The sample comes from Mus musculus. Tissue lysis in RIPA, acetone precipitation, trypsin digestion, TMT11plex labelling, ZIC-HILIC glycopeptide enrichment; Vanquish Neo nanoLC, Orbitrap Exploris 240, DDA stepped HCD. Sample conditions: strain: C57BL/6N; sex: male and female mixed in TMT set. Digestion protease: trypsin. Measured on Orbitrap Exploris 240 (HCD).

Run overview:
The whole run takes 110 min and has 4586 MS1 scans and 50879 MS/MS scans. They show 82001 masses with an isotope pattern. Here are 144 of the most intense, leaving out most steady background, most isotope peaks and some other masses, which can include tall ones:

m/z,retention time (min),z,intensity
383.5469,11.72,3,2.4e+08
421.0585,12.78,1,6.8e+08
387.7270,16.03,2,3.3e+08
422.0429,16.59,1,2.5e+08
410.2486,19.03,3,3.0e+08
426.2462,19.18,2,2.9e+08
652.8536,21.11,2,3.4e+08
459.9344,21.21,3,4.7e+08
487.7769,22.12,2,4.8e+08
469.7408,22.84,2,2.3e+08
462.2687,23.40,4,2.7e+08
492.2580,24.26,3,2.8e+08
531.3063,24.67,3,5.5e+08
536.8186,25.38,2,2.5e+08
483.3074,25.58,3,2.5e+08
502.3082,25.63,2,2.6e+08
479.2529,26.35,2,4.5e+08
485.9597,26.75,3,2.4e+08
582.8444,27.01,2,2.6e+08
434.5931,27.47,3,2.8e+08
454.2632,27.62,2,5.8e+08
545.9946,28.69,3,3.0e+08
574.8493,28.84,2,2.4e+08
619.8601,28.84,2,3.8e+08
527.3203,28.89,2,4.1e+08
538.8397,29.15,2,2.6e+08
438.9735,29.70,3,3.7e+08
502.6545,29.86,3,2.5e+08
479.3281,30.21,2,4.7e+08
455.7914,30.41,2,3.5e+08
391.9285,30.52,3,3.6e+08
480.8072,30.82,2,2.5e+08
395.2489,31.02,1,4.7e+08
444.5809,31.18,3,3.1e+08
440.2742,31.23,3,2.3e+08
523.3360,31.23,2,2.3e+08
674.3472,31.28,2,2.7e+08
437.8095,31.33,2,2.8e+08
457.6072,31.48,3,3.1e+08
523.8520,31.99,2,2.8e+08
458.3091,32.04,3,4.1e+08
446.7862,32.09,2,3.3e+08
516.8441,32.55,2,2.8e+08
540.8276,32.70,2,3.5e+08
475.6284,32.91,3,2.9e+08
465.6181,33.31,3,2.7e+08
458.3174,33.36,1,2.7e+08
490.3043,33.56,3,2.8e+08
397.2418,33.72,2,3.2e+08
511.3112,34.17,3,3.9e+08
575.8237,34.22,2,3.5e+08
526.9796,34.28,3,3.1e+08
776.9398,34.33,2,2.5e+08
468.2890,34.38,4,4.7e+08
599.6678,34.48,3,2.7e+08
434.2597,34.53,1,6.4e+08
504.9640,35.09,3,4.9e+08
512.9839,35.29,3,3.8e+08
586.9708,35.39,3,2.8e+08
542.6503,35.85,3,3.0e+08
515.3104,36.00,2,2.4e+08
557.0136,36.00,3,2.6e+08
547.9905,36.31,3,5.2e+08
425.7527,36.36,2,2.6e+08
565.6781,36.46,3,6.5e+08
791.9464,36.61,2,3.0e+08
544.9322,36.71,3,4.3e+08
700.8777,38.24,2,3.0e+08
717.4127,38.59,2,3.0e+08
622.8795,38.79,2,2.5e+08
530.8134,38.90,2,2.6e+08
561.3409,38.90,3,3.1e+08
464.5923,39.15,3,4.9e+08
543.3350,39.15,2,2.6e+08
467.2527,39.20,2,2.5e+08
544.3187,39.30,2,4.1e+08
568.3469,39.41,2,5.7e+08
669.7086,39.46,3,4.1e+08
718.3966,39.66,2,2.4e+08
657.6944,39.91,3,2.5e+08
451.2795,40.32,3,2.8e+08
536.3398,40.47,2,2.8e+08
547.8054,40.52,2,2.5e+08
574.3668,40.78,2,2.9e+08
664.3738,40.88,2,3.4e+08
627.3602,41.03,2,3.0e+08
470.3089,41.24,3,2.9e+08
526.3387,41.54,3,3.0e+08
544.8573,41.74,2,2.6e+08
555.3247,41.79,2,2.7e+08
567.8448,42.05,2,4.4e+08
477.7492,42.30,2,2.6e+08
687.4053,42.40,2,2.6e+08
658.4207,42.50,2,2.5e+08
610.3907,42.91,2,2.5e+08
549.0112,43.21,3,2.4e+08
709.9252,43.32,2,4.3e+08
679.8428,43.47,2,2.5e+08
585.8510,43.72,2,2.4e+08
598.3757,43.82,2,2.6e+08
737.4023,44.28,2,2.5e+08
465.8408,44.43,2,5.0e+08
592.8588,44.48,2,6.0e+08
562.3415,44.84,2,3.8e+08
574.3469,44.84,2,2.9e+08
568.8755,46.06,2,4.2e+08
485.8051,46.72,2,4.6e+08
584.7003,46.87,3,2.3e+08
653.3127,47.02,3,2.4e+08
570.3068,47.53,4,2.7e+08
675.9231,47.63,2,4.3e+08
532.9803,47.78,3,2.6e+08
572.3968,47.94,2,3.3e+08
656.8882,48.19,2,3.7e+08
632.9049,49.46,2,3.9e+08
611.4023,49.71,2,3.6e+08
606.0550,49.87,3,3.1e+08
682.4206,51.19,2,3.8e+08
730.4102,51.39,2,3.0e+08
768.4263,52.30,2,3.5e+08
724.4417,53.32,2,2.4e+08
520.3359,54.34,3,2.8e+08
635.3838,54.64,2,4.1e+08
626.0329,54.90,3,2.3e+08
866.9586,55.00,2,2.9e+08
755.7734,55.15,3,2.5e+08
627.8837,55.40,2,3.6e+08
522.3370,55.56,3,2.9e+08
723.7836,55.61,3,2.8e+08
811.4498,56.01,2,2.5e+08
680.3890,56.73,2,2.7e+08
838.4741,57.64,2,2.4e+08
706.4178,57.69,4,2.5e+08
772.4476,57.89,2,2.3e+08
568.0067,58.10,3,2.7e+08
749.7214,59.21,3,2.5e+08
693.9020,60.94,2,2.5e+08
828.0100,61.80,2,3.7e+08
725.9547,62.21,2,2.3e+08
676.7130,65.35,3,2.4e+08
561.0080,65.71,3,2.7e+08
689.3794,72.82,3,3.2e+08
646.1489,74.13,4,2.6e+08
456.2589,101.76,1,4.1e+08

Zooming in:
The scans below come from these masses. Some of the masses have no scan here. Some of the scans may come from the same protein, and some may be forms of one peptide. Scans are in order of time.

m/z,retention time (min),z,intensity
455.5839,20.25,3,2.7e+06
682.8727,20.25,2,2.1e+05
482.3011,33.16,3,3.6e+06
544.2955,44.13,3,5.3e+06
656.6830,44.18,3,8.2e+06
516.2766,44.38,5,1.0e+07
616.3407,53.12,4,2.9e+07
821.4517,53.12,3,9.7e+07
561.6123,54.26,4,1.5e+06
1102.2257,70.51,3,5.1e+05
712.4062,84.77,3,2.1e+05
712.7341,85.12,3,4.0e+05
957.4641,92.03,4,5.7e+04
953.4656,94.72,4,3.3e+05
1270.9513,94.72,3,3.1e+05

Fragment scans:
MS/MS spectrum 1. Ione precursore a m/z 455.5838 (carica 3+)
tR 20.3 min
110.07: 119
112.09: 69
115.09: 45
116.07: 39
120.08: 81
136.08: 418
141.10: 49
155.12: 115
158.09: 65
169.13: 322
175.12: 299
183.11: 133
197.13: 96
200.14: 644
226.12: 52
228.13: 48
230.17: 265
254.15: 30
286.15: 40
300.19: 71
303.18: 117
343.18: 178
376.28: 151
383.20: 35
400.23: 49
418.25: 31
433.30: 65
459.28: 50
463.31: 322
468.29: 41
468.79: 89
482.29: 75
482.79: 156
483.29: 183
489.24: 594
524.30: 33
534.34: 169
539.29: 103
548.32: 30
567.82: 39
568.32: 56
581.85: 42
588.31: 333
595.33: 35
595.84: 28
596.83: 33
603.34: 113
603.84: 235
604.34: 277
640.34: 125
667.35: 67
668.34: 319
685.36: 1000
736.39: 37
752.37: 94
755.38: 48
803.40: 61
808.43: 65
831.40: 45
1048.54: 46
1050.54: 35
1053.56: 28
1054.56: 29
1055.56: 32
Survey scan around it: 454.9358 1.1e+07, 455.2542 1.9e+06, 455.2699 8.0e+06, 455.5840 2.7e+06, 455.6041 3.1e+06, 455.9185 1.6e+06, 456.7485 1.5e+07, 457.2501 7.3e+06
Rank 1: RPVGEEYASK(+229.16)
Certainty: 0.99
Source protein: Haloacid dehalogenase-like hydrolase domain-containing protein 3 (Hdhd3, Q9CYW4)
Ion assignments: immonium R-NH3 112.09, immonium Y 136.08, whole tag 230.17, y1+ 376.28, y2+ 463.31, y3+ 534.34, b5+ 539.29, a6+ 640.34, b6+ 668.34, a7+ 803.40, y5-H2O+ 808.43, b7+ 831.40

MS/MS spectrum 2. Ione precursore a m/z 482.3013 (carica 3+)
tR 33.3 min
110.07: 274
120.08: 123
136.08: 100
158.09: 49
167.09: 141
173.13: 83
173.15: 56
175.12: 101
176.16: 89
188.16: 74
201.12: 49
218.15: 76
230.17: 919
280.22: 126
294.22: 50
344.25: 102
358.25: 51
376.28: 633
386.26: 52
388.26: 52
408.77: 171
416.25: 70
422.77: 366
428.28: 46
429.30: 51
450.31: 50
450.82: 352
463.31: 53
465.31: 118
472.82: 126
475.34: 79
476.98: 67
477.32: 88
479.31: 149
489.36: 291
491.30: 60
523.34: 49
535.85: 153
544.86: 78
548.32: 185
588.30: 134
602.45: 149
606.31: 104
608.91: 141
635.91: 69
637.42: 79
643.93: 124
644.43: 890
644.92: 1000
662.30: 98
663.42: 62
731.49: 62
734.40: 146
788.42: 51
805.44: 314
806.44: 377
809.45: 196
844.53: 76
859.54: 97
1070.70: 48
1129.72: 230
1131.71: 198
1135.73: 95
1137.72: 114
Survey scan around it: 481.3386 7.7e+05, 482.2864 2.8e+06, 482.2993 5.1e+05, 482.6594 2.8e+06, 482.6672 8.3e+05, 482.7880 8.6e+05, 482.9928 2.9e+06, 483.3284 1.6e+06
Rank 1: (+229.16)-QK(+229.16)EIEIAR
Certainty: 0.85
Runners-up: none of these 0.15
Source protein: Cilia- and flagella-associated protein 43 (Cfap43, E9Q7R9)
Ion assignments: y1-NH3+ 158.09, y1+ 175.12, whole tag 230.17, b2++ 358.25, b3++ 422.77, b4++ 479.31, b3+ 844.53

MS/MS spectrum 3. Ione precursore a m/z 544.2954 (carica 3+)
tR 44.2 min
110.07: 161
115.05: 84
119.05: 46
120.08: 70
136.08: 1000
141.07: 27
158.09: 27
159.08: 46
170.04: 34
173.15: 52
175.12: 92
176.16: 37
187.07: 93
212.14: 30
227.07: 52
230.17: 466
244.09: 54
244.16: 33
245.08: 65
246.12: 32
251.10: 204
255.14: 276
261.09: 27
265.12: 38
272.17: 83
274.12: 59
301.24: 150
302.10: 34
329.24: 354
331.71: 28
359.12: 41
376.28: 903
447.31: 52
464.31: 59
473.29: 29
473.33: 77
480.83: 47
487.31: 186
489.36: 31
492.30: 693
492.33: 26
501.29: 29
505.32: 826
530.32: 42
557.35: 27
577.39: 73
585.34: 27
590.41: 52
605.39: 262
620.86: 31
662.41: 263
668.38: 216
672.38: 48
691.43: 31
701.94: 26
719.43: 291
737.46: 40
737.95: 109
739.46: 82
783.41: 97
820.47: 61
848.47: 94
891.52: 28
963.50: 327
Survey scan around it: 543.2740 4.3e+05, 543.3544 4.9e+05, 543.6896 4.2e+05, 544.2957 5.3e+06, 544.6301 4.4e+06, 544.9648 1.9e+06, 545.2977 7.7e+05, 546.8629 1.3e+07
Rank 1: (+229.16)-VYIGGEDYEK(+229.16)
Certainty: 0.99
Source protein: Indolethylamine N-methyltransferase (Inmt, P40936)
Ion assignments: internal GG 115.05, immonium Y 136.08, internal GE-CO 159.08, internal GE 187.07, internal ED-H2O 227.07, whole tag 230.17, internal GGE 244.09, y2-H2O++ 244.16, internal ED 245.08, a1+ 301.24, internal GED 302.10, b1+ 329.24, internal GGED 359.12, y1+ 376.28, a2+ 464.31, y2-H2O+ 487.31, b2+ 492.30, y2+ 505.32, a3+ 577.39, b3+ 605.39, b4+ 662.41, y3+ 668.38, a5+ 691.43, b5+ 719.43, y4+ 783.41, a6+ 820.47, b6+ 848.47, b7+ 963.50

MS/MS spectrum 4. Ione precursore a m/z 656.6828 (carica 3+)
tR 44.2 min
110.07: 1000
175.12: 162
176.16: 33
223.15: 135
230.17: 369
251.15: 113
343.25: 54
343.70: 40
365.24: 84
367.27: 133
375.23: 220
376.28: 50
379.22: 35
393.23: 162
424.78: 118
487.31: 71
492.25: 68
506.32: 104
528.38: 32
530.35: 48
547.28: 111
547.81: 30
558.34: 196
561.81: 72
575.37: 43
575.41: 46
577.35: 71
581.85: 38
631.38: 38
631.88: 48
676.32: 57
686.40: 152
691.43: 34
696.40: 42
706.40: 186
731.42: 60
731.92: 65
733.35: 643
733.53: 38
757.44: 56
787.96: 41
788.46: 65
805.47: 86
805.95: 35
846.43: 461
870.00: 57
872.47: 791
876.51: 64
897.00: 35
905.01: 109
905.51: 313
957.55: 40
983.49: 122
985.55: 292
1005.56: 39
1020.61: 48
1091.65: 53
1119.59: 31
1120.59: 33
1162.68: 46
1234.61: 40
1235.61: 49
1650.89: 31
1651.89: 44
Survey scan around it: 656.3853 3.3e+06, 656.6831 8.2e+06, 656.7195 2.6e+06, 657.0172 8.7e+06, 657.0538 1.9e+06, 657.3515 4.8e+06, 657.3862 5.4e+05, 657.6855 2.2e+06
Rank 1: (+229.16)-LSGAQADLHIGEGDSIR
Certainty: 0.99
Source protein: Persulfide dioxygenase ETHE1, mitochondrial (Ethe1, Q9DCM0)
Ion assignments: immonium H 110.07, y1+ 175.12, internal LH-CO 223.15, whole tag 230.17, internal LH 251.15, b1+ 343.25, y3+ 375.23, b3+ 487.31, y9++ 492.25, a4+ 530.35, y5+ 547.28, b4+ 558.34, b9++ 561.81, y6+ 676.32, b5+ 686.40, y7+ 733.35, b6+ 757.44, y8+ 846.43, b7+ 872.47, a8+ 957.55, y9+ 983.49, b8+ 985.55
Apparently also in the isolation window: (+229.16)-YLAEVAAGDDK(+229.16)K(+229.16) (3+, m/z 656.39): y1+ 376.28, b2+ 506.32, b3+ 577.35, b4+ 706.40, y2+ 733.53, b5+ 805.47, b6+ 876.51, y5+ 1020.61, y6+ 1091.65, b9+ 1119.59, y7+ 1162.68, b10+ 1234.61

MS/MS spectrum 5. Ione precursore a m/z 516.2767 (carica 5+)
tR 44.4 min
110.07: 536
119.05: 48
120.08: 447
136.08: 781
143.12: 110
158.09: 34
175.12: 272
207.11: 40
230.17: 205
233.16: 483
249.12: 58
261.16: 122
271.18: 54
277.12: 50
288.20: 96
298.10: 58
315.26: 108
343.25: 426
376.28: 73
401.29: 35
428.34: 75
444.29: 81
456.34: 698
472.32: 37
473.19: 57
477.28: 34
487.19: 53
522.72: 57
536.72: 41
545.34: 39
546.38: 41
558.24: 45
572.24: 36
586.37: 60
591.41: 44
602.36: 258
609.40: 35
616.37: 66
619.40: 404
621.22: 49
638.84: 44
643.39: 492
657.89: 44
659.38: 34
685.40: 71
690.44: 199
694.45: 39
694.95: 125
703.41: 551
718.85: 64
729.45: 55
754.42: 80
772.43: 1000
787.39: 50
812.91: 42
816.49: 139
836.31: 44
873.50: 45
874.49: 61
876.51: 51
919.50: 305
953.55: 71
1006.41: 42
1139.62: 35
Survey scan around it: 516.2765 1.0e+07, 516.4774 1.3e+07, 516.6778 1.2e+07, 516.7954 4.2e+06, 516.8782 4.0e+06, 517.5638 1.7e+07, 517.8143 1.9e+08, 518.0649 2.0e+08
Rank 1: (+229.16)-LLYAVNTHC(+57.02)HADHITGTGVLR
Certainty: 0.99
Source protein: Persulfide dioxygenase ETHE1, mitochondrial (Ethe1, Q9DCM0)
Ion assignments: immonium H 110.07, immonium Y 136.08, y1-NH3+ 158.09, y1+ 175.12, whole tag 230.17, y2-NH3+ 271.18, y2+ 288.20, internal HC(+57.02) 298.10, a1+ 315.26, b1+ 343.25, a2+ 428.34, y4+ 444.29, b2+ 456.34, y9++ 477.28, y5+ 545.34, a3+ 591.41, y6+ 602.36, b3+ 619.40, y12++ 638.84, y7-H2O+ 685.40, b4+ 690.44, y7+ 703.41, y13++ 718.85, y14++ 787.39, b12++ 812.91, y8+ 816.49, y9+ 953.55, y11+ 1139.62

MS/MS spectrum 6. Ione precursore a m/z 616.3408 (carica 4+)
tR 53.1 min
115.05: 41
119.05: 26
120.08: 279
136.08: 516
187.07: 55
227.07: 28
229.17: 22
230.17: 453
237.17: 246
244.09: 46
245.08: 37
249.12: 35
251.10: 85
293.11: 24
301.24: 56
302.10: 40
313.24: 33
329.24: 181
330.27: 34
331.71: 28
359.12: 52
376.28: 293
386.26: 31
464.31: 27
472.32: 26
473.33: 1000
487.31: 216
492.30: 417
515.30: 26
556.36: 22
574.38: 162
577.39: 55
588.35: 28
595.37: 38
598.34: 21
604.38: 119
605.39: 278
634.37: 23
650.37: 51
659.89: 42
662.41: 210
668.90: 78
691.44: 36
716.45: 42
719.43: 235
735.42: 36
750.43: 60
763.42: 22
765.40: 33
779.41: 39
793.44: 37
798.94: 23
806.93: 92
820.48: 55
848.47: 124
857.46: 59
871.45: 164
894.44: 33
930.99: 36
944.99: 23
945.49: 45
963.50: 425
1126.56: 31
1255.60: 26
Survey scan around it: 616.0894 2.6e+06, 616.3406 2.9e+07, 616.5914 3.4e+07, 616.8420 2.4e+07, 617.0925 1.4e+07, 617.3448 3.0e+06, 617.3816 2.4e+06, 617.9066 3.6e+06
Against scan 3, this peptide measures about 831.47 Da heavier. Shared peaks include scan 3's b1+, b2+, b3+, b4+, b5+, b6+, b7+ and y1+.
Rank 1: (+229.16)-VYIGGEDYEK(+229.16)EFTPK(+229.16)
Certainty: 0.99
Source protein: Indolethylamine N-methyltransferase (Inmt, P40936)
Ion assignments: internal GG 115.05, immonium F 120.08, immonium Y 136.08, internal GE 187.07, internal ED-H2O 227.07, whole tag 230.17, y2++ 237.17, internal GGE 244.09, internal ED 245.08, internal FT 249.12, internal YE 293.11, a1+ 301.24, internal GED 302.10, b1+ 329.24, internal GGED 359.12, y1+ 376.28, a2+ 464.31, y2+ 473.33, internal EK(+229.16) 487.31, b2+ 492.30, y3-H2O+ 556.36, y3+ 574.38, a3+ 577.39, y6-H2O++ 595.37, y6++ 604.38, b3+ 605.39, internal K(+229.16)EF 634.37, internal YEK(+229.16) 650.37, y7-H2O++ 659.89, b4+ 662.41, y7++ 668.90, a5+ 691.44, b5+ 719.43, internal K(+229.16)EFT 735.42, y8++ 750.43, internal EK(+229.16)EF 763.42, internal DYEK(+229.16) 765.40, internal YEK(+229.16)E 779.41, y9-H2O++ 798.94, b10++ 806.93, a6+ 820.48, b6+ 848.47, b11++ 871.45, b12++ 944.99, b7-H2O+ 945.49, b7+ 963.50, b8+ 1126.56, b9+ 1255.60

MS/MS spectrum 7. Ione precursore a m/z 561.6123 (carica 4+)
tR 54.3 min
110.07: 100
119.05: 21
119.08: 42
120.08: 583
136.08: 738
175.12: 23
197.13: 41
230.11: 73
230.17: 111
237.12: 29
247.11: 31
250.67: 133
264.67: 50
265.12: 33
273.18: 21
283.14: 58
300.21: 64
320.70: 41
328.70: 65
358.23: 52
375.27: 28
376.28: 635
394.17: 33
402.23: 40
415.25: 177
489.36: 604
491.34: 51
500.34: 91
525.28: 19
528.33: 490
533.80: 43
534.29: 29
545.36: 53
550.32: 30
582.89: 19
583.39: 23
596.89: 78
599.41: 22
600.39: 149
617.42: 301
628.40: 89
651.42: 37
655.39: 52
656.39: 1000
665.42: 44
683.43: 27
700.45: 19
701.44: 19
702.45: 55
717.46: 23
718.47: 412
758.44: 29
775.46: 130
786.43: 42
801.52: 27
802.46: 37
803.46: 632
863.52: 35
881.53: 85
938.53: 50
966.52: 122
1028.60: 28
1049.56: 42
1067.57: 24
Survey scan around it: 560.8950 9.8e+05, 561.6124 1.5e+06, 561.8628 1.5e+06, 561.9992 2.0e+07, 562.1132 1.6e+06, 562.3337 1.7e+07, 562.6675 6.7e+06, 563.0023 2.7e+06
Rank 1: RLAGLLK(+229.16)PGGHLVTLVTLR
Certainty: 0.50
Runners-up: none of these 0.50
Source protein: Indolethylamine N-methyltransferase (Inmt, P40936), if the peptide is right
Ion assignments: immonium H 110.07, y1+ 175.12, whole tag 230.17, b7++ 491.34, y5-H2O+ 583.39, b10++ 596.89, b11++ 665.42, y6+ 702.45, y7+ 801.52

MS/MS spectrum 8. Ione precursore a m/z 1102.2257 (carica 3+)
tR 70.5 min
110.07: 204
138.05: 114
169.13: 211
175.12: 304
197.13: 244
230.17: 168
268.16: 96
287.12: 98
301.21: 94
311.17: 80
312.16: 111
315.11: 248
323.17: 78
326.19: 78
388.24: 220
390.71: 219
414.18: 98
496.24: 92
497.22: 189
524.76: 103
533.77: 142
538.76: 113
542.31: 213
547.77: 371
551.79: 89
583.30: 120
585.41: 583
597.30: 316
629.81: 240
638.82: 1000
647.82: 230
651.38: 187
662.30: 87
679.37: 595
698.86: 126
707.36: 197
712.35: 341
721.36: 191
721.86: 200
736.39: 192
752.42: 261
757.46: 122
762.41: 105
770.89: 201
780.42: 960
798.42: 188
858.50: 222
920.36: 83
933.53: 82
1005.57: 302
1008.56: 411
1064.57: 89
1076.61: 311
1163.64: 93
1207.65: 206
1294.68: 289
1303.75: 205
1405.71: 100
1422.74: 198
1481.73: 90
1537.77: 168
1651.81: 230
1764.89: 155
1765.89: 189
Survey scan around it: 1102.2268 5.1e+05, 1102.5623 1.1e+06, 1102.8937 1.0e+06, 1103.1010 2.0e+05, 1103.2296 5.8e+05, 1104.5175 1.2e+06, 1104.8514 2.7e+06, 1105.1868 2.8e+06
Rank 1: (+229.16)-ASPGHTPGC(+57.02)VTFVLNDQSMAFTGDALLIR
Certainty: 0.99
Source protein: Persulfide dioxygenase ETHE1, mitochondrial (Ethe1, Q9DCM0)
Ion assignments: immonium H 110.07, y1+ 175.12, whole tag 230.17, b1+ 301.21, internal PGC(+57.02) 315.11, b2+ 388.24, b6++ 390.71, internal PGC(+57.02)V 414.18, b9-H2O++ 538.76, b4+ 542.31, b9++ 547.77, y5+ 585.41, b10++ 597.30, b11-H2O++ 638.82, b11++ 647.82, a5+ 651.38, internal PGC(+57.02)VTF 662.30, b5+ 679.37, b12-H2O++ 712.35, b12++ 721.36, b12++ isotope 721.86, a6+ 752.42, y7+ 757.46, b6-H2O+ 762.41, b13++ 770.89, b6+ 780.42, y8+ 858.50, y9+ 1005.57, y10+ 1076.61, y11+ 1207.65, y12+ 1294.68, y13-NH3+ 1405.71, y13+ 1422.74, y14+ 1537.77, y15+ 1651.81, y16+ 1764.89, y16+ isotope 1765.89

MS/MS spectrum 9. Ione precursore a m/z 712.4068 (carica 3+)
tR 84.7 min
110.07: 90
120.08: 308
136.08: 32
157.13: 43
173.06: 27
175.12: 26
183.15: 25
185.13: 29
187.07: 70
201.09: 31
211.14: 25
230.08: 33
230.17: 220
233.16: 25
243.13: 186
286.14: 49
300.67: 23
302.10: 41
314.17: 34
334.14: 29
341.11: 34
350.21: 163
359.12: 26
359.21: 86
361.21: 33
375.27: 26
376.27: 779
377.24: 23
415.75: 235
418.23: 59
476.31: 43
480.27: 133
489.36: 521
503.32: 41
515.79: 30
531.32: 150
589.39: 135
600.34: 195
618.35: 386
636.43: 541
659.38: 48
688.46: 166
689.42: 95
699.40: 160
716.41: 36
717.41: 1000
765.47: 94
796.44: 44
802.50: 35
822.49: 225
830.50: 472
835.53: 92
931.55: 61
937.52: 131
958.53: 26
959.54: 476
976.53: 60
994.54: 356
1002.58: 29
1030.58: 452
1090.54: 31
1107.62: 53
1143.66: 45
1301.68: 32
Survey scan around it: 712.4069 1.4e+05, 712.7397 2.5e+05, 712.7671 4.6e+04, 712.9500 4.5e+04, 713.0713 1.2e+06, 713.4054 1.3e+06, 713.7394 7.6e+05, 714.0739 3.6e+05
Rank 1: (+229.16)-FVLVFPLMYHSLNGIR
Certainty: 0.90
Source protein: Succinate dehydrogenase cytochrome b560 subunit, mitochondrial (Sdhc, Q9CZB0)
Ion assignments: immonium H 110.07, immonium F 120.08, immonium Y 136.08, y1+ 175.12, whole tag 230.17, b1+ 377.24, b2+ 476.31, b3+ 589.39, y6+ 659.38, b4+ 688.46, y7+ 796.44, b5+ 835.53, y9+ 1090.54

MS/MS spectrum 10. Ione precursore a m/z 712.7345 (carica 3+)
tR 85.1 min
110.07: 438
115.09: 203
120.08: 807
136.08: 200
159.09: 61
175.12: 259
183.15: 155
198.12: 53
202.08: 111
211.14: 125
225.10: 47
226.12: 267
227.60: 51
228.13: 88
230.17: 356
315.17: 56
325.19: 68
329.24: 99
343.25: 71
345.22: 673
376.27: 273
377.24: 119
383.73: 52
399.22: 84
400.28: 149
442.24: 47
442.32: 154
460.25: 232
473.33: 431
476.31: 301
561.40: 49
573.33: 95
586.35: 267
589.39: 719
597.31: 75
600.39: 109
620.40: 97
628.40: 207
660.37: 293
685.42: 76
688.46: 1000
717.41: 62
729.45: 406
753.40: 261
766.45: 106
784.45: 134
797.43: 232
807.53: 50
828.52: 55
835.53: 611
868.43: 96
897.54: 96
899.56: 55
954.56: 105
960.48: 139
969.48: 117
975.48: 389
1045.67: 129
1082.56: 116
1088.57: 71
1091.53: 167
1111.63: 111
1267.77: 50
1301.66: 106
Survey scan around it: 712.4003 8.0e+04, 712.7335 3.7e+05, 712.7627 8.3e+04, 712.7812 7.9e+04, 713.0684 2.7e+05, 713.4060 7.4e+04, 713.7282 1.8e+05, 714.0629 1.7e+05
Compared with scan 9, this peptide measures about 0.98 Da heavier. Shared peaks include that scan's b1+, b2+, b3+, b4+, b5+ and y1+. Moved by the same mass: scan 9's y6+ to 660.37, y7+ to 797.43, y9+ to 1091.53.
Rank 1: (+229.16)-FVLVFPLMYHSLN(+0.98)GIR
Certainty: 0.99
Source protein: Succinate dehydrogenase cytochrome b560 subunit, mitochondrial (Sdhc, Q9CZB0)
Ion assignments: immonium H 110.07, immonium F 120.08, immonium Y 136.08, y1+ 175.12, internal PL-CO 183.15, internal PL 211.14, internal HS 225.10, whole tag 230.17, y3+ 345.22, b1+ 377.24, y7++ 399.22, y4-H2O+ 442.24, y4+ 460.25, b2+ 476.31, a3+ 561.40, y5+ 573.33, b3+ 589.39, y6+ 660.37, b4+ 688.46, y7+ 797.43, a5+ 807.53, b5+ 835.53, y8+ 960.48, b7+ 1045.67, y9+ 1091.53, y11+ 1301.66

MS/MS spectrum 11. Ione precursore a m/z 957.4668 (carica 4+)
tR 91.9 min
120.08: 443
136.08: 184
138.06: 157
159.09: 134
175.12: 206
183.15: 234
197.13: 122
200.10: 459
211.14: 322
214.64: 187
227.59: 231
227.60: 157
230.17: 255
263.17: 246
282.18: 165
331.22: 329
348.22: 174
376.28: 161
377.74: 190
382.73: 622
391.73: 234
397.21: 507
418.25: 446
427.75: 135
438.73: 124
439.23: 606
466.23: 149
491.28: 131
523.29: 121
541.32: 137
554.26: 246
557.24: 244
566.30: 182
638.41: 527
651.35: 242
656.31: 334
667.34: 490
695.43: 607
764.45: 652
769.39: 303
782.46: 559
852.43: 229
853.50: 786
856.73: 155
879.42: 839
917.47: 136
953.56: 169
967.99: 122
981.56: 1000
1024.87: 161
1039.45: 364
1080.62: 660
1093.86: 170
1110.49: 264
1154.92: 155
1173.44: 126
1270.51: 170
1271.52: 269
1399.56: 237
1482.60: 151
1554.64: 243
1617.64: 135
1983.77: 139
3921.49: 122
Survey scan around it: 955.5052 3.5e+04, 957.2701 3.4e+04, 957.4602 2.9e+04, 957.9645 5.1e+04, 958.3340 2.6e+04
Rank 1: (+229.16)-TPPLGSAQVPLADC(+57.02)VLTFLAM(+15.99)EC(+57.02)AC(+57.02)PDIDTYR
Certainty: 0.99
Source protein: Indolethylamine N-methyltransferase (Inmt, P40936)
Ion assignments: immonium F 120.08, immonium Y 136.08, y1+ 175.12, internal PL-CO 183.15, internal VP 197.13, internal AQ 200.10, internal PL 211.14, whole tag 230.17, internal PLA 282.18, b1+ 331.22, internal PLAD 397.21, y3+ 439.23, internal PPLGSA 523.29, y4+ 554.26, internal PLADC(+57.02) 557.24, b4+ 638.41, internal PLADC(+57.02)V 656.31, y5+ 667.34, b5+ 695.43, b6-H2O+ 764.45, b6+ 782.46, b7+ 853.50, y7+ 879.42, a8+ 953.56, b8+ 981.56, y8+ 1039.45, b9+ 1080.62, y9+ 1110.49, y10+ 1270.51, y11+ 1399.56, y12-CH4SO+ 1482.60, y13+ 1617.64

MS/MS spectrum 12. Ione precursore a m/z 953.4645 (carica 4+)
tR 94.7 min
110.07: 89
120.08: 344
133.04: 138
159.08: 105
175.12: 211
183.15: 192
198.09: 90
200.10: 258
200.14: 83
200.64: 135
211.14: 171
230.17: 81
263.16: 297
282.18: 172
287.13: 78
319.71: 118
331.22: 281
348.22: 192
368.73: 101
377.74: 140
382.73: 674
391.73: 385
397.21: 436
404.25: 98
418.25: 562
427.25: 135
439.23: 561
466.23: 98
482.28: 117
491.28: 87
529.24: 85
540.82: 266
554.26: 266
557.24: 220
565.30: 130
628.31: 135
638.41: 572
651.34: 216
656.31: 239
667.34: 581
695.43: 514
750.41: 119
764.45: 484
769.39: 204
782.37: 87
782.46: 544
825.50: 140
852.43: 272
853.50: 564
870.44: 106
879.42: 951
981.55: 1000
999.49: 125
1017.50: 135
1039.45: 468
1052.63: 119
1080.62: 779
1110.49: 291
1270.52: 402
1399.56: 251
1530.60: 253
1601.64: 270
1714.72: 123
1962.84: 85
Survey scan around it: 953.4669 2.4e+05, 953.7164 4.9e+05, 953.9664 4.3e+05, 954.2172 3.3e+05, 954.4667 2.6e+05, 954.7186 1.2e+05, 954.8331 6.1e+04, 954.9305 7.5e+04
Compared with scan 11, the neutral mass is about 16.01 Da lighter. The peaks in common include scan 11's y3+, y4+, y5+, y7+, y8+, y9+, y10+ and y11+. Shifted by that mass: scan 11's y13+ to 1601.64.
Rank 1: (+229.16)-TPPLGSAQVPLADC(+57.02)VLTFLAMEC(+57.02)AC(+57.02)PDIDTYR
Certainty: 0.99
Source protein: Indolethylamine N-methyltransferase (Inmt, P40936)
Ion assignments: immonium F 120.08, immonium C(cam) 133.04, internal SA 159.08, y1+ 175.12, internal PL-CO 183.15, internal AQ 200.10, internal PL 211.14, whole tag 230.17, internal PLA 282.18, internal SAQ 287.13, b1+ 331.22, internal PLAD 397.21, y3+ 439.23, y4+ 554.26, internal PLADC(+57.02) 557.24, b4+ 638.41, internal PLADC(+57.02)V 656.31, y5+ 667.34, b5+ 695.43, b6-H2O+ 764.45, y6+ 782.37, b6+ 782.46, a7+ 825.50, b7+ 853.50, y7+ 879.42, b8+ 981.55, y8+ 1039.45, a9+ 1052.63, b9+ 1080.62, y9+ 1110.49, y10+ 1270.52, y11+ 1399.56, y12+ 1530.60, y13+ 1601.64, y14+ 1714.72, y16+ 1962.84

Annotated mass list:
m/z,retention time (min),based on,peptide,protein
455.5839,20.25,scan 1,RPVGEEYASK(+229.16),Hdhd3
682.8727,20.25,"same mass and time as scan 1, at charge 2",RPVGEEYASK(+229.16),Hdhd3
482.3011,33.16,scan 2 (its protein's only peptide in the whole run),(+229.16)-QK(+229.16)EIEIAR,Cfap43 (rests on one peptide)
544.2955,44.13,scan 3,(+229.16)-VYIGGEDYEK(+229.16),Inmt
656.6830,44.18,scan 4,(+229.16)-LSGAQADLHIGEGDSIR,Ethe1
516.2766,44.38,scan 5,(+229.16)-LLYAVNTHC(+57.02)HADHITGTGVLR,Ethe1
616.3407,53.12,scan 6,(+229.16)-VYIGGEDYEK(+229.16)EFTPK(+229.16),Inmt
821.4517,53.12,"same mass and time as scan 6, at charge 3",(+229.16)-VYIGGEDYEK(+229.16)EFTPK(+229.16),Inmt
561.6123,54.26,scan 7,RLAGLLK(+229.16)PGGHLVTLVTLR (only a guess),"Inmt, if the peptide is right"
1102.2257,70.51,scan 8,(+229.16)-ASPGHTPGC(+57.02)VTFVLNDQSMAFTGDALLIR,Ethe1
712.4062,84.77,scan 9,(+229.16)-FVLVFPLMYHSLNGIR,Sdhc
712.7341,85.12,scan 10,(+229.16)-FVLVFPLMYHSLN(+0.98)GIR,Sdhc
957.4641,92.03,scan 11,(+229.16)-TPPLGSAQVPLADC(+57.02)VLTFLAM(+15.99)EC(+57.02)AC(+57.02)PDIDTYR,Inmt
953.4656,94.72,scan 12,(+229.16)-TPPLGSAQVPLADC(+57.02)VLTFLAMEC(+57.02)AC(+57.02)PDIDTYR,Inmt
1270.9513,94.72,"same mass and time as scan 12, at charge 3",(+229.16)-TPPLGSAQVPLADC(+57.02)VLTFLAMEC(+57.02)AC(+57.02)PDIDTYR,Inmt

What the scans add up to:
- Scans 3, 6, 11 and 12: 3 peptides of Indolethylamine N-methyltransferase (Inmt, P40936). These scans cover residues 5-19 and 147-178 of its 264 residues. Scan 7 may belong here too.
- Scans 4, 5 and 8: 3 peptides of Persulfide dioxygenase ETHE1, mitochondrial (Ethe1, Q9DCM0). These scans cover residues 72-92, 105-121 and 131-159 of its 254 residues.